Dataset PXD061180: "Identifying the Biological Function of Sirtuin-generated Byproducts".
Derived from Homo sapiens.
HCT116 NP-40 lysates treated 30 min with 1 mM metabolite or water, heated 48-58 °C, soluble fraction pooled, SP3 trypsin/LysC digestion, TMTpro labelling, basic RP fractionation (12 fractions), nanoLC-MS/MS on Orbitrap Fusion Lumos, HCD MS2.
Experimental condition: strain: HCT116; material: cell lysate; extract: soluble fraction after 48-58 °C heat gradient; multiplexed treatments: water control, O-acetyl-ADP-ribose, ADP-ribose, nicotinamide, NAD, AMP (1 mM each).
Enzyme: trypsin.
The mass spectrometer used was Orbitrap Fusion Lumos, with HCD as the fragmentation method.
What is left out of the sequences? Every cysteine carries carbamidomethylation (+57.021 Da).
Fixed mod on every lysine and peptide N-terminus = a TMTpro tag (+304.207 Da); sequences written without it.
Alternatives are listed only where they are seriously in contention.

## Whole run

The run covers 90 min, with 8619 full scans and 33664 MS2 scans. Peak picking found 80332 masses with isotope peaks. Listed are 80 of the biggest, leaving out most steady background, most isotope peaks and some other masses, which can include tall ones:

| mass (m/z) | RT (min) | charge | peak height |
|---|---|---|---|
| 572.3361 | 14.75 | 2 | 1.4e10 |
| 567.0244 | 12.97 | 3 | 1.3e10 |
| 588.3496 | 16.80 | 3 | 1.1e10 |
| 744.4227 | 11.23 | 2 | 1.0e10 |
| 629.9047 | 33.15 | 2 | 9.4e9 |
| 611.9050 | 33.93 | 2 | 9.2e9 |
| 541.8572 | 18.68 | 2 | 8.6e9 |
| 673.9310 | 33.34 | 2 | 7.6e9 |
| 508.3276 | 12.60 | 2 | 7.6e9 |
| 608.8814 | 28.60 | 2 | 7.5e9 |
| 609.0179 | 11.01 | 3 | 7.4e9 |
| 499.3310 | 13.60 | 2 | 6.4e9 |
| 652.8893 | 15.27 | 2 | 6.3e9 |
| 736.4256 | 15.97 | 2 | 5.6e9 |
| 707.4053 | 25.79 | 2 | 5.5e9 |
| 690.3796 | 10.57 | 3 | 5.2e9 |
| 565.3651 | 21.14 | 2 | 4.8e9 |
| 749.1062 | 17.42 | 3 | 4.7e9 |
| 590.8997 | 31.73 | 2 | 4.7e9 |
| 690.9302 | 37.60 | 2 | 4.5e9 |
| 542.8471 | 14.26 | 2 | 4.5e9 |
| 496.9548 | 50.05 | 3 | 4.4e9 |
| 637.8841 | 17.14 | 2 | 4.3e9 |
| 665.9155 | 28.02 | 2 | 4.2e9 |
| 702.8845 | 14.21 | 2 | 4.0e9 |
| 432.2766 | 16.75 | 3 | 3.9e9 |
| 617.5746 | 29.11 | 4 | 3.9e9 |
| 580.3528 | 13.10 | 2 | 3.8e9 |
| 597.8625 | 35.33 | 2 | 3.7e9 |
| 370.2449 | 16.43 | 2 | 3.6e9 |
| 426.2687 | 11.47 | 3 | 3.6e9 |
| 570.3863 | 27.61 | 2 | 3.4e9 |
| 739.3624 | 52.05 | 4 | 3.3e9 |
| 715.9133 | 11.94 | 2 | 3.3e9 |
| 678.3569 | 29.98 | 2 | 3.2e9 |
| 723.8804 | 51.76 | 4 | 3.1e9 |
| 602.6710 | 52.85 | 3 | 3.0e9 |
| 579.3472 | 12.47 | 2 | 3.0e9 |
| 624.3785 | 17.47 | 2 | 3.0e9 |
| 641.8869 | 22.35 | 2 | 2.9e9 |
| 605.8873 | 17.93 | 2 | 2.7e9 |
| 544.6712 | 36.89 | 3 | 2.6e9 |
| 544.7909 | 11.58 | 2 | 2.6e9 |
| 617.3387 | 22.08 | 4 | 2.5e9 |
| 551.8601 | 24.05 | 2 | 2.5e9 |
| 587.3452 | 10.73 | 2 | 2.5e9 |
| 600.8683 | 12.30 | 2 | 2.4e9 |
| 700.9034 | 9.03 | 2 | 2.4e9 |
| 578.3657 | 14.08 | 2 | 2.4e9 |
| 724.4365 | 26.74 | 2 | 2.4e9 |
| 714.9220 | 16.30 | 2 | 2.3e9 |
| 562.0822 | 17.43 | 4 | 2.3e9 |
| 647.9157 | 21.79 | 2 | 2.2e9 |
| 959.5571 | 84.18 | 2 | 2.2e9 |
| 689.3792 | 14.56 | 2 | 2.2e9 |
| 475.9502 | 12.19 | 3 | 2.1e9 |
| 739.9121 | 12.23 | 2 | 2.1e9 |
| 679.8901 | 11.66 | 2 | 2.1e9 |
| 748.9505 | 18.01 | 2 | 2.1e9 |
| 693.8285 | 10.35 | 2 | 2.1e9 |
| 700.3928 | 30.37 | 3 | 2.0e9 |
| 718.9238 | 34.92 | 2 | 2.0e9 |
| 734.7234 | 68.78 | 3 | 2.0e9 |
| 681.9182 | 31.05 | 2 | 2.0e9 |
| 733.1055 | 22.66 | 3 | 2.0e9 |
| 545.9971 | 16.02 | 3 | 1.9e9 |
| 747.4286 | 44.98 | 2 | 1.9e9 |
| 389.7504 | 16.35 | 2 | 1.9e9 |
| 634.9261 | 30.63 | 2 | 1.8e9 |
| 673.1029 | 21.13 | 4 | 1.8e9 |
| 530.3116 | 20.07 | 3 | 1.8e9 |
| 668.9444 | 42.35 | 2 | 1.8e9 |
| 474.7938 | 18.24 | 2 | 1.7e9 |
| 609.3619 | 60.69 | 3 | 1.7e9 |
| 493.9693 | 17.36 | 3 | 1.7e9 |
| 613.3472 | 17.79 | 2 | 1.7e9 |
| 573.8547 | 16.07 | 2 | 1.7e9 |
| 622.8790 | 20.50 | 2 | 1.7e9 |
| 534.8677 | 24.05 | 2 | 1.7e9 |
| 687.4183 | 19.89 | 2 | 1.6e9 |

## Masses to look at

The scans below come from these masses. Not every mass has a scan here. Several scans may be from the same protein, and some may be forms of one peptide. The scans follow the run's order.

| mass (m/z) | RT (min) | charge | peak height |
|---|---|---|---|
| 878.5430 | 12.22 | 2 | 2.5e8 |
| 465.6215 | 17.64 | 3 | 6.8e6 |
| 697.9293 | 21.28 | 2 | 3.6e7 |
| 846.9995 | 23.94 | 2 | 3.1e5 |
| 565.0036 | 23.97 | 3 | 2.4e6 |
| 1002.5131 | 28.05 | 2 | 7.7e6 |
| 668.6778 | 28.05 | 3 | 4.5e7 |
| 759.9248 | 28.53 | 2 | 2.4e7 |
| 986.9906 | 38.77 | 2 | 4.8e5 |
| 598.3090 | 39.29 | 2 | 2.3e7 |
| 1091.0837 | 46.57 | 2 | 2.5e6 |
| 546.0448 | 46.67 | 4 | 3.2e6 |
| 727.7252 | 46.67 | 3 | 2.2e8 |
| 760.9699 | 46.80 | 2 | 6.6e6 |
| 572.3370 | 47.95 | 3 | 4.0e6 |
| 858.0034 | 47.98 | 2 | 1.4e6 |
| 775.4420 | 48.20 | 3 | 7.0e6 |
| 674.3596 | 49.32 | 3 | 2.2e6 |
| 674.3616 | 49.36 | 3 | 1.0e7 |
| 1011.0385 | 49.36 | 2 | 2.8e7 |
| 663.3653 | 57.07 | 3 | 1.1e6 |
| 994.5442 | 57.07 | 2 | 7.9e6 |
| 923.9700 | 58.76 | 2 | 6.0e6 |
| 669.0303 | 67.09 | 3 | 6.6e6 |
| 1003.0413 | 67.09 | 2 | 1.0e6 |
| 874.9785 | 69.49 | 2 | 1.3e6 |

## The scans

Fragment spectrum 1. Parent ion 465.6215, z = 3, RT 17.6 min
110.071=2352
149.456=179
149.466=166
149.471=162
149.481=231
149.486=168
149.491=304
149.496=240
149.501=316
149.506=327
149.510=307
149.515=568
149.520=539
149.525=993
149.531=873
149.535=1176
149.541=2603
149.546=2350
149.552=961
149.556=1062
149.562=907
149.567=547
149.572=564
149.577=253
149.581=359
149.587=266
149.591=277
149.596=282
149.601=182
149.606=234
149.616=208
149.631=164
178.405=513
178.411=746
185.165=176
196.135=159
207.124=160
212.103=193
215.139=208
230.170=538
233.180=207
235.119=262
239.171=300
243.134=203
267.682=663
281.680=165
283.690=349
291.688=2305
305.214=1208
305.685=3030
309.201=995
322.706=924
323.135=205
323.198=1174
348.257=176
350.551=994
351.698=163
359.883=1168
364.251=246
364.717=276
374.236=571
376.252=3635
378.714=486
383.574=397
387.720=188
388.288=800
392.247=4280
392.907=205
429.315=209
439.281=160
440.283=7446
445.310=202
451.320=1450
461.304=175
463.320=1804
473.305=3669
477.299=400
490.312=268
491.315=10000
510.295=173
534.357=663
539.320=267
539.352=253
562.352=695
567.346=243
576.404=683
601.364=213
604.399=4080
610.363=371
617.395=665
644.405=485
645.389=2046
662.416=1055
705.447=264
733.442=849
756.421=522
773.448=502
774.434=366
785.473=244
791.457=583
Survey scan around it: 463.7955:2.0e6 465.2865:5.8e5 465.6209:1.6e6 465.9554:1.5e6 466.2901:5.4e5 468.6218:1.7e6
Proposed peptides:
#1 SVLEQT(-h2o)K	0.90
Interpreted peaks:
267.682 → y2(2+)
305.214 → intact tag
322.706 → y3-H2O(2+)
323.198 → y3-NH3(2+)
364.251 → a1
387.720 → y4-NH3(2+)
392.247 → b1
451.320 → y1
463.320 → a2
473.305 → b2-H2O
491.315 → b2
534.357 → y2
576.404 → a3
604.399 → b3
644.405 → y3-H2O
645.389 → y3-NH3
662.416 → y3
705.447 → a4
733.442 → b4
773.448 → y4-H2O
774.434 → y4-NH3
791.457 → y4

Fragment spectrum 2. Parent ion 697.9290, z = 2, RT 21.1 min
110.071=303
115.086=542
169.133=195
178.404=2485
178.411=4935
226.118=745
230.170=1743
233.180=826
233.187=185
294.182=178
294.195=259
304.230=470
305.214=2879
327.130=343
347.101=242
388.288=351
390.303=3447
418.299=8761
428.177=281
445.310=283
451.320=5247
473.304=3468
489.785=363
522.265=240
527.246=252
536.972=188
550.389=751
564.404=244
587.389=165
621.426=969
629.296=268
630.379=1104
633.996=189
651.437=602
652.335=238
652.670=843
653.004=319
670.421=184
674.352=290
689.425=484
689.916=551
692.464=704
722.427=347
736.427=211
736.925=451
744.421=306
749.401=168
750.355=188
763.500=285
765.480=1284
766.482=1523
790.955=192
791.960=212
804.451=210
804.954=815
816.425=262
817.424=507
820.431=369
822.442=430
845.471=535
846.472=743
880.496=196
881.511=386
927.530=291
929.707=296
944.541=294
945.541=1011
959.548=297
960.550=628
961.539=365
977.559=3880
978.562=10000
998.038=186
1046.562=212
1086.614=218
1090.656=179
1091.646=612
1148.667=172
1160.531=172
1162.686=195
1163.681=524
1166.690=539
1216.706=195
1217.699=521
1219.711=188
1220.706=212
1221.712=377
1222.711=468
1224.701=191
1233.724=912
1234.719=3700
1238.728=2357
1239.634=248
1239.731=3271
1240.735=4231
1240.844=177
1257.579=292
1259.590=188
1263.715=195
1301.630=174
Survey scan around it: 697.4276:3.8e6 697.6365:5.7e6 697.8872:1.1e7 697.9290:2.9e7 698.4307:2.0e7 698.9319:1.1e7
Proposed peptides:
#1 LPDNTVK	0.99
Interpreted peaks:
305.214 → intact tag
327.130 → int. PDN
390.303 → a1
418.299 → b1
428.177 → int. PDNT
451.320 → y1
527.246 → int. PDNTV
550.389 → y2
630.379 → b3
651.437 → y3
744.421 → b4
765.480 → y4
845.471 → b5
944.541 → b6
959.548 → y6-H2O
977.559 → y6

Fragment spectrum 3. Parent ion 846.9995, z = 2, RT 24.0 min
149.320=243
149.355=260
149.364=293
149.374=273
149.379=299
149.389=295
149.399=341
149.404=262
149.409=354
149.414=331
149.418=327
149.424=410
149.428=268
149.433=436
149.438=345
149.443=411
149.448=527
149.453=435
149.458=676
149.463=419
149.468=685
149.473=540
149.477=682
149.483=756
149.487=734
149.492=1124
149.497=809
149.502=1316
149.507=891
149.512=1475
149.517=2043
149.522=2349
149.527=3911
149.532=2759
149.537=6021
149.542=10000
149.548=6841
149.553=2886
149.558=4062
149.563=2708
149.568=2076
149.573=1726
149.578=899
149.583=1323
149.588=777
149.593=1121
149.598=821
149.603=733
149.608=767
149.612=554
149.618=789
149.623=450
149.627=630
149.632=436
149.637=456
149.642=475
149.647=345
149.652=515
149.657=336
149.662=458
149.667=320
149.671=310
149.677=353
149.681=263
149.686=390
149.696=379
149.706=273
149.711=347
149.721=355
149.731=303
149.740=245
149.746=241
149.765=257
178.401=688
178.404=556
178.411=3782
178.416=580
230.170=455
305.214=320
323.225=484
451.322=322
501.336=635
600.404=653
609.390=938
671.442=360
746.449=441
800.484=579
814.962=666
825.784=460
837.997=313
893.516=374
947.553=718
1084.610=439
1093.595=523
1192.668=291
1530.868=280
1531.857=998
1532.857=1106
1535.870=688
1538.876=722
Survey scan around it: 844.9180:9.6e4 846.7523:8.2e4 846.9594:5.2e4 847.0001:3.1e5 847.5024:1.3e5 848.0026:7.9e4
Proposed peptides:
#1 PVVAEFHGTK	0.85
#2 something else	0.15
Interpreted peaks:
305.214 → intact tag
451.322 → y1
501.336 → b2
600.404 → b3
609.390 → y3
671.442 → b4
746.449 → y4
800.484 → b5
837.997 → p-H2O(2+)
893.516 → y5
947.553 → b6
1084.610 → b7
1093.595 → y7
1192.668 → y8

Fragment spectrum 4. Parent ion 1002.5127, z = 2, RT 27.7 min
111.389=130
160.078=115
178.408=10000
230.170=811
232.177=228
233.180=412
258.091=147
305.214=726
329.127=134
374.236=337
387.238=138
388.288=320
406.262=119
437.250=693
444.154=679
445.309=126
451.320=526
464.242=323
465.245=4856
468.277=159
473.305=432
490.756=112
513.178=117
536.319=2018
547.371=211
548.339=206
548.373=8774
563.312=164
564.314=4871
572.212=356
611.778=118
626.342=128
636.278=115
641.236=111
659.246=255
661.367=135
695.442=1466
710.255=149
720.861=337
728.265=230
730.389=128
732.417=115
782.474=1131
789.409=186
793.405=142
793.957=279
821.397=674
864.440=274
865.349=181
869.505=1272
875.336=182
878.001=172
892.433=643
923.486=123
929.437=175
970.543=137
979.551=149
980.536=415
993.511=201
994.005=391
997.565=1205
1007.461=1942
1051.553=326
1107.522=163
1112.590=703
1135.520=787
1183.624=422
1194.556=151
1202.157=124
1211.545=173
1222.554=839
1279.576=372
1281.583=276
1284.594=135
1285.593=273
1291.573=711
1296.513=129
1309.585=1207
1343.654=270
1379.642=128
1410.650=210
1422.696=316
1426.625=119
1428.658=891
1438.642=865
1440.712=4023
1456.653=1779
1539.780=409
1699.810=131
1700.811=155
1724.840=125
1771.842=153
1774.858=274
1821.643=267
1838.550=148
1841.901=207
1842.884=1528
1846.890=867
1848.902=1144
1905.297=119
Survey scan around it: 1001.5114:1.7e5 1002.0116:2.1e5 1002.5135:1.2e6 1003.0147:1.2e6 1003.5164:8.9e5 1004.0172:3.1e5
Proposed peptides:
#1 CVPCADQSSFPK	0.99
Interpreted peaks:
258.091 → int. PC
305.214 → intact tag
329.127 → int. PCA
437.250 → a1
444.154 → int. PCAD
451.320 → y1
465.245 → b1
536.319 → a2
548.373 → y2
564.314 → b2
572.212 → int. PCADQ
659.246 → int. PCADQS
661.367 → b3
695.442 → y3
720.861 → y10(2+)
782.474 → y4
793.405 → a4
821.397 → b4
864.440 → a5
869.505 → y5
892.433 → b5
979.551 → y6-H2O
980.536 → y6-NH3
993.511 → p-H2O(2+)
994.005 → p-NH3(2+)
997.565 → y6
1007.461 → b6
1107.522 → a7
1112.590 → y7
1135.520 → b7
1183.624 → y8
1194.556 → a8
1222.554 → b8
1281.583 → a9
1291.573 → b9-H2O
1309.585 → b9
1343.654 → y9
1422.696 → y10-H2O
1428.658 → a10
1438.642 → b10-H2O
1440.712 → y10
1456.653 → b10
1539.780 → y11

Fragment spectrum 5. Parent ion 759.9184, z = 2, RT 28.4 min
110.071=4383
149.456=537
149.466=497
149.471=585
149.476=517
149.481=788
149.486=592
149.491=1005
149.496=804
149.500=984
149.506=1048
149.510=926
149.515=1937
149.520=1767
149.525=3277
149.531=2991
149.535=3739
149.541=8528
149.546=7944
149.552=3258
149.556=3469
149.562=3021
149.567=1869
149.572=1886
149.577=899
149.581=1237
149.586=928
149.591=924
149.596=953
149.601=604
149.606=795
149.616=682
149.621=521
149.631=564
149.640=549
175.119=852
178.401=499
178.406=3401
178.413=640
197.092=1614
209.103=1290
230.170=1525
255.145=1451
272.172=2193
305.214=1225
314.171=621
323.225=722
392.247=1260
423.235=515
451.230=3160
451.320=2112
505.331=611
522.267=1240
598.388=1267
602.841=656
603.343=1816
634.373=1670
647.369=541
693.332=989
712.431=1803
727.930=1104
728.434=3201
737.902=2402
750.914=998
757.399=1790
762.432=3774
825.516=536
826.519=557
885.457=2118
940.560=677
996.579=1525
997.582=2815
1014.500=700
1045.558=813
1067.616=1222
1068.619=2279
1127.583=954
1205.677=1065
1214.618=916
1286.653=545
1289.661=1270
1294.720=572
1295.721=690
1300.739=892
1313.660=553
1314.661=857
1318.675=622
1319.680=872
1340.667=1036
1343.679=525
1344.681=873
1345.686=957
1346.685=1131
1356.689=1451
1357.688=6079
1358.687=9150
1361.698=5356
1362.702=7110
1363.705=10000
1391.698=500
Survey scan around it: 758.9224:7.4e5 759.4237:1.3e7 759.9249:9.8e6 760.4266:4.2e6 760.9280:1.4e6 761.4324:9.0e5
Proposed peptides:
#1 SLEQPWTTPR	0.85
#2 something else	0.15
Interpreted peaks:
175.119 → y1
255.145 → y2-NH3
272.172 → y2
305.214 → intact tag
392.247 → b1
505.331 → b2
634.373 → b3
750.914 → p-H2O(2+)
757.399 → y6
762.432 → b4
885.457 → y7
1014.500 → y8
1045.558 → b6
1127.583 → y9

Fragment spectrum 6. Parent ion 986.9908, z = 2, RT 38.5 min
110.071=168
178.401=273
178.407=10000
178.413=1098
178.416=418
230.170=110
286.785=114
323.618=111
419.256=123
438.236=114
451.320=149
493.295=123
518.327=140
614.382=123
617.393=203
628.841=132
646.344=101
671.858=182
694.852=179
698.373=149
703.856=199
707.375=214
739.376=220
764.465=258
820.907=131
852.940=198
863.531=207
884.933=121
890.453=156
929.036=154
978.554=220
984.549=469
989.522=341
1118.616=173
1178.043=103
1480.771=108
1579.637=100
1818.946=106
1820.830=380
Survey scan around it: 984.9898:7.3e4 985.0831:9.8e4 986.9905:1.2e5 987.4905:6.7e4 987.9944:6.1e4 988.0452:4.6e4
Proposed peptides:
#1 NVVFVDM(ox)GHSAYQVS	0.90
Interpreted peaks:
110.071 → immonium H
419.256 → b1
518.327 → b2
617.393 → b3
694.852 → b10-H2O(2+)
703.856 → b10(2+)
739.376 → b11(2+)
764.465 → b4
820.907 → b12(2+)
863.531 → b5
884.933 → b13(2+)
978.554 → b6
1118.616 → b8-CH4SO

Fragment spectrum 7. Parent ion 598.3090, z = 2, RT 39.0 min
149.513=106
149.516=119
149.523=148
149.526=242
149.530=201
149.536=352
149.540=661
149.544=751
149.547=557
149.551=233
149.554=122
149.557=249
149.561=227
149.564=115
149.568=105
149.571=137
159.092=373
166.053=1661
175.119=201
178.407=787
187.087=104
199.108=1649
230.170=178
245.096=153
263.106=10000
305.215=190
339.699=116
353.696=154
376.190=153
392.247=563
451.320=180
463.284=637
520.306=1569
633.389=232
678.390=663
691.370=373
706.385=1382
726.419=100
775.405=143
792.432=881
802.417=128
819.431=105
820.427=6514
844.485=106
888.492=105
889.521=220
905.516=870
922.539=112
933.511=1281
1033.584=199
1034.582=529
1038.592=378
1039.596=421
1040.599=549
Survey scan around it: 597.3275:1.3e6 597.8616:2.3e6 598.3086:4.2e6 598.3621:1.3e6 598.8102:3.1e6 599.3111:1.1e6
Proposed peptides:
#1 SAGWNIPM(ox)	0.99
Interpreted peaks:
159.092 → immonium W
166.053 → y1
199.108 → y2-CH4SO
245.096 → y2-H2O
263.106 → y2
305.215 → intact tag
376.190 → y3
392.247 → b1
463.284 → b2
520.306 → b3
678.390 → a4
706.385 → b4
792.432 → a5
802.417 → b5-H2O
820.427 → b5
905.516 → a6
933.511 → b6

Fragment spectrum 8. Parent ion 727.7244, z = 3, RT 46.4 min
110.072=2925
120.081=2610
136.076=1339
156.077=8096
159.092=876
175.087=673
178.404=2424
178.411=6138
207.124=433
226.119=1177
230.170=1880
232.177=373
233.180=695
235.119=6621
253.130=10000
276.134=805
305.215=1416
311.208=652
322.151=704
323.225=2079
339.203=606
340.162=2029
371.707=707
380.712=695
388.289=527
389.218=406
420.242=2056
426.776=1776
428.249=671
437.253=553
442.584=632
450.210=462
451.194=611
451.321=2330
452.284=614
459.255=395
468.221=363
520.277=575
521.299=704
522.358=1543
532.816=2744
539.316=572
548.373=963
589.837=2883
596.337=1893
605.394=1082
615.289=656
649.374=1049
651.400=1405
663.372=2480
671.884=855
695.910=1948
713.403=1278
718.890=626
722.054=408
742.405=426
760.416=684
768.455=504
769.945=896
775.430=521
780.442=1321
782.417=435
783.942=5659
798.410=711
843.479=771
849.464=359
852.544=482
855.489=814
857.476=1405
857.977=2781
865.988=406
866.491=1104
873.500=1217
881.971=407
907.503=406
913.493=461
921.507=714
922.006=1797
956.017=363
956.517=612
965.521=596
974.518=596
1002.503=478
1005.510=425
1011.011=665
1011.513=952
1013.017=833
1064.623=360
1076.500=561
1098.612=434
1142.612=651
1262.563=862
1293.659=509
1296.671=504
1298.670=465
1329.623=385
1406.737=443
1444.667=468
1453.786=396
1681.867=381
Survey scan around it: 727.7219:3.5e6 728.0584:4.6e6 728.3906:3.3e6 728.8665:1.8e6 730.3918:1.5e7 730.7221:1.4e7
Proposed peptides:
#1 DKPDNFQLFQSPH	0.99
Interpreted peaks:
110.072 → immonium H
120.081 → immonium F
156.077 → y1
235.119 → y2-H2O
253.130 → y2
276.134 → int. FQ
305.215 → intact tag
322.151 → y3-H2O
340.162 → y3
389.218 → int. FQL
420.242 → b1
426.776 → b2(2+)
450.210 → y4-H2O
451.194 → y4-NH3
468.221 → y4
532.816 → b4(2+)
589.837 → b5(2+)
615.289 → y5
663.372 → b6(2+)
718.890 → b7-NH3(2+)
722.054 → p-NH3(3+)
775.430 → b8-NH3(2+)
783.942 → b8(2+)
852.544 → b2
857.476 → b9(2+)
857.977 → b9(2+)+i
921.507 → b10(2+)
956.017 → b11-H2O(2+)
956.517 → b11-NH3(2+)
1064.623 → b4
1329.623 → y11
1453.786 → b7

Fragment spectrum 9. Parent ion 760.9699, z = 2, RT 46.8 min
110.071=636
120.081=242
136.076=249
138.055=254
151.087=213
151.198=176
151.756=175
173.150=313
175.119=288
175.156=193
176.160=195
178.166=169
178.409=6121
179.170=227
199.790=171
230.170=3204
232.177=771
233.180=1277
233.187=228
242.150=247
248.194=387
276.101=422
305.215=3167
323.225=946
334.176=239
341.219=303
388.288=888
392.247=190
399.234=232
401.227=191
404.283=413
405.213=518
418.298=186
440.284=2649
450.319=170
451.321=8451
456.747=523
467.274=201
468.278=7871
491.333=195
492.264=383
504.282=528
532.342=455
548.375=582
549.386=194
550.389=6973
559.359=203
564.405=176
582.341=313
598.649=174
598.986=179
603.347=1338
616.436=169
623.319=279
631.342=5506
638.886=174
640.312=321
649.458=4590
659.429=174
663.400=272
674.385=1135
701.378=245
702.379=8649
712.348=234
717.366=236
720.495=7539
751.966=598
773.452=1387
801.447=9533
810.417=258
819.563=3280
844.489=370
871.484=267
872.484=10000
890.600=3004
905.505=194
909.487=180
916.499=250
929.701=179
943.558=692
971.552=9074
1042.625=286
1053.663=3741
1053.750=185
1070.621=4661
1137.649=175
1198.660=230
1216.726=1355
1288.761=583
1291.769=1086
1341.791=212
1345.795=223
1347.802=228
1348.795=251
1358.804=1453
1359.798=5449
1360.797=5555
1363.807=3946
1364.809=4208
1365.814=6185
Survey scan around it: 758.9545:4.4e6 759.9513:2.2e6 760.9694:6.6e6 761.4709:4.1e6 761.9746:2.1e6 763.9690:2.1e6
Proposed peptides:
#1 YYAVAVVK	0.99
Interpreted peaks:
136.076 → immonium Y
242.150 → int. AVA
305.215 → intact tag
334.176 → int. YAV
341.219 → int. AVAV
405.213 → int. YAVA
440.284 → a1
451.321 → y1
468.278 → b1
550.389 → y2
603.347 → a2
631.342 → b2
649.458 → y3
674.385 → a3
702.379 → b3
720.495 → y4
751.966 → p-H2O(2+)
773.452 → a4
801.447 → b4
819.563 → y5
844.489 → a5
872.484 → b5
890.600 → y6
943.558 → a6
971.552 → b6
1042.625 → a7
1053.663 → y7
1070.621 → b7

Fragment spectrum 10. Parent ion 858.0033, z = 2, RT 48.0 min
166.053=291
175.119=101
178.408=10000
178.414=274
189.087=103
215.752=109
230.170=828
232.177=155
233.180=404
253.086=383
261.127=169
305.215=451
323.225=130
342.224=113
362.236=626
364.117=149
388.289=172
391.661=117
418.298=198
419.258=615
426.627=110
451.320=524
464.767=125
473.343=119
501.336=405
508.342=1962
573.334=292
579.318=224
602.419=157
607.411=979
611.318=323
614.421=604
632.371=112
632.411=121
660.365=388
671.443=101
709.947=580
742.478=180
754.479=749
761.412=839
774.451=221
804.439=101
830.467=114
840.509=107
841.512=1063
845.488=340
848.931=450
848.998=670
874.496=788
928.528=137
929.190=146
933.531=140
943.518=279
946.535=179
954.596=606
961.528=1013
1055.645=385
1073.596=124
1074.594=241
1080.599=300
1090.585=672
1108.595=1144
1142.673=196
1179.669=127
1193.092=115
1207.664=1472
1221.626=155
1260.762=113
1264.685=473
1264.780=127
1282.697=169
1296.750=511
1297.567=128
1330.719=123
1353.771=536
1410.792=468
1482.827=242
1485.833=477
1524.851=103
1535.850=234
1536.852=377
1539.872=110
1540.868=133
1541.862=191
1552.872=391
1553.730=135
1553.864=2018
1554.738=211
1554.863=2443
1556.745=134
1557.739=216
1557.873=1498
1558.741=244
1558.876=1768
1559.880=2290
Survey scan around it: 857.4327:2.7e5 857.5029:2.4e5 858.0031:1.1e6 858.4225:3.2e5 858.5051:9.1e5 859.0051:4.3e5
Proposed peptides:
#1 GGPGSTLSFVGK	0.99
Interpreted peaks:
305.215 → intact tag
362.236 → b1
419.258 → b2
451.320 → y1
508.342 → y2
573.334 → b4
607.411 → y3
632.371 → a5
660.365 → b5
754.479 → y4
761.412 → b6
841.512 → y5
848.998 → p-H2O(2+)
874.496 → b7
933.531 → a8
943.518 → b8-H2O
954.596 → y6
961.528 → b8
1055.645 → y7
1080.599 → a9
1090.585 → b9-H2O
1108.595 → b9
1142.673 → y8
1179.669 → a10
1207.664 → b10
1264.685 → b11
1296.750 → y10
1353.771 → y11

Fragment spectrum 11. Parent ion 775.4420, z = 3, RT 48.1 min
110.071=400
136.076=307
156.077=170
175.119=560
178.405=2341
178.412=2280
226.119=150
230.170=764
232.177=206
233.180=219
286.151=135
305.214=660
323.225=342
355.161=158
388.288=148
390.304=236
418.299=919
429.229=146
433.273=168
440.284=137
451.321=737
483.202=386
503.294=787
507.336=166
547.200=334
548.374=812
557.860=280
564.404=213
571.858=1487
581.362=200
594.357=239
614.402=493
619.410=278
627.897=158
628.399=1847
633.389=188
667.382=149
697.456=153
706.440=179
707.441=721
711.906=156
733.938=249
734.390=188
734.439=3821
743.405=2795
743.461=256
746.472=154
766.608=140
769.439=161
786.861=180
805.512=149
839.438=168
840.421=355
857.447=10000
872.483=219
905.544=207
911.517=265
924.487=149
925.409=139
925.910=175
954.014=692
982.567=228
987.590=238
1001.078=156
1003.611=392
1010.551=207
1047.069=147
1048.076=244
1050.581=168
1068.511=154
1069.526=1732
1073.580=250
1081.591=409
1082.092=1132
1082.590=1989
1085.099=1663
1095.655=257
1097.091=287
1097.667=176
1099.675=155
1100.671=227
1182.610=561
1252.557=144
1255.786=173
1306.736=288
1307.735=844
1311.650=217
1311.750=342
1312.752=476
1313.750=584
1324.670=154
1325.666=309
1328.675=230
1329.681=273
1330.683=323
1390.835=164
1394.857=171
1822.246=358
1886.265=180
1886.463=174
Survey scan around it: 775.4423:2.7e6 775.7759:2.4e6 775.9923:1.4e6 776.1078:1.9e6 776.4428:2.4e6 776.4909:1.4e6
Proposed peptides:
#1 LYKELPDPQESIQR	0.99
Interpreted peaks:
136.076 → immonium Y
175.119 → y1
226.119 → int. PQ
286.151 → y2-NH3
305.214 → intact tag
355.161 → int. PQE
390.304 → a1
418.299 → b1
429.229 → y7(2+)
503.294 → y4
507.336 → b3(2+)
571.858 → b4(2+)
581.362 → b2
628.399 → b5(2+)
734.439 → b7(2+)
769.439 → p-H2O(3+)
839.438 → y7-H2O
840.421 → y7-NH3
857.447 → y7
872.483 → y12(2+)
911.517 → b10(2+)
954.014 → y13(2+)
1069.526 → y9
1182.610 → y10
1255.786 → b5
1311.650 → y11

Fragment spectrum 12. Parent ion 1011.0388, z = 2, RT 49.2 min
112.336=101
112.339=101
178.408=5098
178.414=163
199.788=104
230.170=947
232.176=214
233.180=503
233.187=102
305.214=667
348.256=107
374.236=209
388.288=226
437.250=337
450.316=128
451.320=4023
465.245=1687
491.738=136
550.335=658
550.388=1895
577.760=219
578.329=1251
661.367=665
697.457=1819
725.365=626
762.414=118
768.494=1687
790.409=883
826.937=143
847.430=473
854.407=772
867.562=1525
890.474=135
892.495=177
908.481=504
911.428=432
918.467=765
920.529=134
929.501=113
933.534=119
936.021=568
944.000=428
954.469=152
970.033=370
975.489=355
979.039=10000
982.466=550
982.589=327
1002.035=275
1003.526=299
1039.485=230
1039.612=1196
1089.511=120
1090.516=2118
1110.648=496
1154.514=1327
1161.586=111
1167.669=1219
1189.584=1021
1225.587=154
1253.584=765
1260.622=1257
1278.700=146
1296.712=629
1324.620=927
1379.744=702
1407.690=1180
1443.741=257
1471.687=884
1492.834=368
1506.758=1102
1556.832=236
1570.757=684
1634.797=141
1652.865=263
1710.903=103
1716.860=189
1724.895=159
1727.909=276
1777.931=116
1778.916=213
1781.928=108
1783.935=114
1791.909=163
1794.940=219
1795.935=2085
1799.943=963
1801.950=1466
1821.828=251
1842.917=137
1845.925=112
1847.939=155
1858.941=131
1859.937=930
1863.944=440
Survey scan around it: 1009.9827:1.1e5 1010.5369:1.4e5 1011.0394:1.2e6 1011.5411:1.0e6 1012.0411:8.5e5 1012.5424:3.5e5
Proposed peptides:
#1 CLM(ox)EGAGDVAFVK	0.99
Interpreted peaks:
305.214 → intact tag
437.250 → a1
451.320 → y1
465.245 → b1
550.335 → a2
550.388 → y2
578.329 → b2
661.367 → b3-CH4SO
697.457 → y3
725.365 → b3
768.494 → y4
790.409 → b4-CH4SO
847.430 → b5-CH4SO
854.407 → b4
867.562 → y5
911.428 → b5
918.467 → b6-CH4SO
954.469 → a6
975.489 → b7-CH4SO
979.039 → p-CH4SO(2+)
982.466 → b6
982.589 → y6
1002.035 → p-H2O(2+)
1039.485 → b7
1039.612 → y7
1090.516 → b8-CH4SO
1110.648 → y8
1154.514 → b8
1167.669 → y9
1189.584 → b9-CH4SO
1225.587 → a9
1253.584 → b9
1260.622 → b10-CH4SO
1278.700 → y10-H2O
1296.712 → y10
1324.620 → b10
1379.744 → y11-CH4SO
1407.690 → b11-CH4SO
1443.741 → y11
1471.687 → b11
1492.834 → y12-CH4SO
1506.758 → b12-CH4SO
1556.832 → y12
1570.757 → b12

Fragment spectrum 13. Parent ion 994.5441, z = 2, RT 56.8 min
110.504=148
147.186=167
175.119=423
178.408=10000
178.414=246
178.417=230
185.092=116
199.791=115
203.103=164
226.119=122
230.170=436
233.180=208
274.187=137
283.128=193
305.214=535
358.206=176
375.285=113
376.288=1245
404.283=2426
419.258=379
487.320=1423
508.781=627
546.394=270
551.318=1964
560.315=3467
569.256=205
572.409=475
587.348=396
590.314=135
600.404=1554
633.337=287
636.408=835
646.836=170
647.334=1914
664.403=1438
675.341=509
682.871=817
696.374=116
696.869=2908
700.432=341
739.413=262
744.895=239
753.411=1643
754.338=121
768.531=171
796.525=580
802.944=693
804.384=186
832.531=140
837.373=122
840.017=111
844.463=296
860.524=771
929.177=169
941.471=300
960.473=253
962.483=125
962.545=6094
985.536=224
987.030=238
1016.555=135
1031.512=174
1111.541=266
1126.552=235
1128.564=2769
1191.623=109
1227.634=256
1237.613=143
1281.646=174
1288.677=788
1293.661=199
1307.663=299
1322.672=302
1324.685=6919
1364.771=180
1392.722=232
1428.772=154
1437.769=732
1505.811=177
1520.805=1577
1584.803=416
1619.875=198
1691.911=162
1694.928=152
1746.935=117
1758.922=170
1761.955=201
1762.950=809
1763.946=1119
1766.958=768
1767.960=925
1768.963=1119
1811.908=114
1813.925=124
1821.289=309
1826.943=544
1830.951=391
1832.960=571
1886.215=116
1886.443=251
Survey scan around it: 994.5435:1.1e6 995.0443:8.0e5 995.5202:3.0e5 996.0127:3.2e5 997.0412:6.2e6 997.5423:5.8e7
Proposed peptides:
#1 VM(ox)IPVPAGVEDGQTVR	0.99
Interpreted peaks:
175.119 → y1
226.119 → int. PAG
274.187 → y2
305.214 → intact tag
358.206 → y3-NH3
376.288 → a1
404.283 → b1
487.320 → b2-CH4SO
551.318 → b2
560.315 → y5
569.256 → int. PAGVED
600.404 → b3-CH4SO
636.408 → a3
664.403 → b3
675.341 → y6
796.525 → b5-CH4SO
804.384 → y7
832.531 → a5
860.524 → b5
960.473 → y9
962.545 → p-CH4SO(2+)
985.536 → p-H2O(2+)
1031.512 → y10
1111.541 → y11-NH3
1128.564 → y11
1227.634 → y12
1307.663 → y13-NH3
1324.685 → y13
1364.771 → b11-CH4SO
1428.772 → b11
1437.769 → y14
1520.805 → y15-CH4SO
1584.803 → y15

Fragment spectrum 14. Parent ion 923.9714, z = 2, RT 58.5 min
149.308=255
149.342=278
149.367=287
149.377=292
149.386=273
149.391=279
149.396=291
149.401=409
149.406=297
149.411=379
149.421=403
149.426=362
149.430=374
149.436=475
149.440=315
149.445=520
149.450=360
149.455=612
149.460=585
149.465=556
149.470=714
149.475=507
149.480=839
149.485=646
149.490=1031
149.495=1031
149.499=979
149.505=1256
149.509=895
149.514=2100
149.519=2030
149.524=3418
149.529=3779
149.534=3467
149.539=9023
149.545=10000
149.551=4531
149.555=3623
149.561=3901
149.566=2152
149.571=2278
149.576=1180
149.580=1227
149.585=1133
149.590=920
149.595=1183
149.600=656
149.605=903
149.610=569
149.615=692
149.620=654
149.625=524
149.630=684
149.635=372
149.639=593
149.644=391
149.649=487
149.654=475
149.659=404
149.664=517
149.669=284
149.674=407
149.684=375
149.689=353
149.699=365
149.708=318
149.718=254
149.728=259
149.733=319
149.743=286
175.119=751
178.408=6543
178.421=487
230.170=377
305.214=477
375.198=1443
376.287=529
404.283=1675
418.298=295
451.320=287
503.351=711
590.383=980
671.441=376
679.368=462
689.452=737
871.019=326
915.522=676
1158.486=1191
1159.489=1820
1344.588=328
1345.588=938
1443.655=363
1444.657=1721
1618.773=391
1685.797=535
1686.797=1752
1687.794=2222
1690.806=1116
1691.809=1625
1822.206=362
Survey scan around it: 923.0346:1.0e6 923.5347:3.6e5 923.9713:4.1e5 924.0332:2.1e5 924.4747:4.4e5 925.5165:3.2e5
Proposed peptides:
#1 VVSVPCFYTDAER	0.60
#2 something else	0.40
Interpreted peaks:
175.119 → y1
305.214 → intact tag
375.198 → y3
376.287 → a1
404.283 → b1
503.351 → b2
590.383 → b3
671.441 → b4-H2O
689.452 → b4
1158.486 → y9
1344.588 → y11
1443.655 → y12

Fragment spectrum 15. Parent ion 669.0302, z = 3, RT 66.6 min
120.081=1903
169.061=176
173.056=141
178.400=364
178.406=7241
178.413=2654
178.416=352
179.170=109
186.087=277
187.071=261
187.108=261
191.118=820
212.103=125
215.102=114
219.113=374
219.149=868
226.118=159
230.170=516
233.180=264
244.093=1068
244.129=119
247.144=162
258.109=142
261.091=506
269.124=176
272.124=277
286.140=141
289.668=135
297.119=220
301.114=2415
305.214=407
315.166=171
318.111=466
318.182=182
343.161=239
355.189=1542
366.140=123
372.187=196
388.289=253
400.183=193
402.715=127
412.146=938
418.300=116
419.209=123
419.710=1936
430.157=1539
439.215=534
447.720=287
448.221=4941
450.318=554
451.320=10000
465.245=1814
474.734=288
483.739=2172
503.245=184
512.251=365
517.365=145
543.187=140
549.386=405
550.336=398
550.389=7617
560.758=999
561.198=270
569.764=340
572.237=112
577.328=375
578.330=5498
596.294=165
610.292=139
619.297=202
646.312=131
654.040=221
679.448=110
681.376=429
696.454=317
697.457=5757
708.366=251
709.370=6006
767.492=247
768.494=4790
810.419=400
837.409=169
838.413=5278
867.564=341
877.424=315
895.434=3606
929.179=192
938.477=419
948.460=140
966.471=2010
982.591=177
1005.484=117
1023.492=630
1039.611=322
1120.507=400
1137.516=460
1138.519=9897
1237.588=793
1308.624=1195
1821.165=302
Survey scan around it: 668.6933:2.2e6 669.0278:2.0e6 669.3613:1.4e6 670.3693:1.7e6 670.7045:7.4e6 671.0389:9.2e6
Compared with scan 12, the neutral mass is about 15.99 Da lighter. Shared peaks include that scan's b2, y1, y2, y3, y4, y5, y6 and y7. Shifted by that mass: scan 12's b3 to 709.370, b4 to 838.413, b5 to 895.434, b6 to 966.471, b7 to 1023.492.
Proposed peptides:
#1 CLMEGAGDVAFVK	0.99
Interpreted peaks:
120.081 → immonium F
169.061 → int. EG-H2O
173.056 → int. GD
186.087 → int. GAG
187.071 → int. EG
187.108 → int. DV-CO
191.118 → int. AF-CO
215.102 → int. DV
219.113 → int. AF
219.149 → int. FV-CO
244.093 → int. AGD
247.144 → int. FV
258.109 → int. EGA
261.091 → int. ME
272.124 → int. GDV
286.140 → int. DVA
301.114 → int. GAGD
305.214 → intact tag
318.111 → int. MEG
318.182 → int. VAF
343.161 → int. AGDV
451.320 → y1
465.245 → b1
550.336 → a2
550.389 → y2
578.330 → b2
679.448 → y3-H2O
681.376 → a3
697.457 → y3
709.370 → b3
768.494 → y4
810.419 → a4
838.413 → b4
867.564 → y5
877.424 → b5-H2O
895.434 → b5
938.477 → a6
948.460 → b6-H2O
966.471 → b6
982.591 → y6
1005.484 → b7-H2O
1023.492 → b7
1039.611 → y7
1120.507 → b8-H2O
1138.519 → b8
1237.588 → b9
1308.624 → b10

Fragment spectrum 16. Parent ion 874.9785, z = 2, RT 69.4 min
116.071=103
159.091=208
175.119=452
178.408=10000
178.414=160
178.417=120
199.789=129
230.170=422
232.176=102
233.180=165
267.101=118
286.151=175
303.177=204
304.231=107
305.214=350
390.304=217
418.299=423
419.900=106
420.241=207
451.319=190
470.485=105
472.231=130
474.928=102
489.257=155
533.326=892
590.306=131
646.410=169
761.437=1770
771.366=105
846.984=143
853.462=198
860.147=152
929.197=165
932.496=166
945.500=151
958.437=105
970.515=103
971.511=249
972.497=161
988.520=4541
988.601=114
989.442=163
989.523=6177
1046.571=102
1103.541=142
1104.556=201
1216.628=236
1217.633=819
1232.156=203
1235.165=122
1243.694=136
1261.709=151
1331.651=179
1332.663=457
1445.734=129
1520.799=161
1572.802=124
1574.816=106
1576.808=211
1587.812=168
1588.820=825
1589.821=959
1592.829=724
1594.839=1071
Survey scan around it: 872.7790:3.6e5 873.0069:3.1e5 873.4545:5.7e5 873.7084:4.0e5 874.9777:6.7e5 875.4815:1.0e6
Proposed peptides:
#1 LDIDPSTITWQR	0.99
Interpreted peaks:
159.091 → immonium W
175.119 → y1
286.151 → y2-NH3
303.177 → y2
305.214 → intact tag
390.304 → a1
418.299 → b1
472.231 → y3-NH3
489.257 → y3
533.326 → b2
590.306 → y4
646.410 → b3
761.437 → b4
970.515 → y8-H2O
988.520 → y8
1046.571 → b7
1103.541 → y9
1216.628 → y10
1331.651 → y11

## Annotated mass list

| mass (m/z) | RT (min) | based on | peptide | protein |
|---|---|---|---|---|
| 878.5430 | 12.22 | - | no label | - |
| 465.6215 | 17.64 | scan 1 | SVLEQT(-h2o)K | HSPA4 |
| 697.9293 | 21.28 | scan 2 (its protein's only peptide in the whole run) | LPDNTVK | LAD1 (rests on one peptide) |
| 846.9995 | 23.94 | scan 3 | PVVAEFHGTK | TF of Bos taurus, a contaminant |
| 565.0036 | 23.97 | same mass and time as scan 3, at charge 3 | PVVAEFHGTK | TF of Bos taurus, a contaminant |
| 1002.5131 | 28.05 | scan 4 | CVPCADQSSFPK | TF of Bos taurus, a contaminant |
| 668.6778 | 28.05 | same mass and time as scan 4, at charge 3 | CVPCADQSSFPK | TF of Bos taurus, a contaminant |
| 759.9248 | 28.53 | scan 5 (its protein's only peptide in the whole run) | SLEQPWTTPR | TTI2 (rests on one peptide) |
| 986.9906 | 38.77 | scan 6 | NVVFVDM(ox)GHSAYQVS | HSPA4 |
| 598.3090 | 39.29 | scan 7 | SAGWNIPM(ox) | TF of Bos taurus, a contaminant |
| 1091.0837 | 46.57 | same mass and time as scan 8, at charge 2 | DKPDNFQLFQSPH | TF of Bos taurus, a contaminant |
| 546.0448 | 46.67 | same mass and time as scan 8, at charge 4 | DKPDNFQLFQSPH | TF of Bos taurus, a contaminant |
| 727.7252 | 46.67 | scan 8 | DKPDNFQLFQSPH | TF of Bos taurus, a contaminant |
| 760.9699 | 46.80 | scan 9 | YYAVAVVK | TF of Bos taurus (or a close relative), a contaminant |
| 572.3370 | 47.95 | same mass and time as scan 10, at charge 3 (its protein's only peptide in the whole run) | GGPGSTLSFVGK | TRIR (rests on one peptide) |
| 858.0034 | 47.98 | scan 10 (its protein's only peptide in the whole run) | GGPGSTLSFVGK | TRIR (rests on one peptide) |
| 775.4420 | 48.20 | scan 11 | LYKELPDPQESIQR | TF of Bos taurus, a contaminant |
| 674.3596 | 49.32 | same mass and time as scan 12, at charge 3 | CLM(ox)EGAGDVAFVK | TF of Bos taurus, a contaminant |
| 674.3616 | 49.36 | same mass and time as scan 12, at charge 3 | CLM(ox)EGAGDVAFVK | TF of Bos taurus, a contaminant |
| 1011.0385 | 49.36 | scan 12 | CLM(ox)EGAGDVAFVK | TF of Bos taurus, a contaminant |
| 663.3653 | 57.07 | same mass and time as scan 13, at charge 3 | VM(ox)IPVPAGVEDGQTVR | DNAJA3 |
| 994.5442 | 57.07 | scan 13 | VM(ox)IPVPAGVEDGQTVR | DNAJA3 |
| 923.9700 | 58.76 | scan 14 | VVSVPCFYTDAER (uncertain) | HSPA4, if the peptide is right |
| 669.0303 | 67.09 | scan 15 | CLMEGAGDVAFVK | TF of Bos taurus, a contaminant |
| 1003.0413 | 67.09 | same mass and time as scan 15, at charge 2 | CLMEGAGDVAFVK | TF of Bos taurus, a contaminant |
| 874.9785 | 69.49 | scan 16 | LDIDPSTITWQR | MTHFD1L |

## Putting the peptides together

- Scans 1 and 6: 2 peptides of Heat shock 70 kDa protein 4 (HSPA4, P34932). These scans cover residues 197-211 and 323-329 of its 840 residues. Scan 14 may belong here too.
- Scans 3, 4, 7, 8, 9, 11, 12 and 15: 7 peptides of Serotransferrin (TF, Q29443, Bos taurus), a common contaminant. These scans cover residues 97-106, 113-120, 143-150, 153-166, 176-187, 217-229 and 300-312 of its 704 residues. 1 of the peptides could also come from a close relative.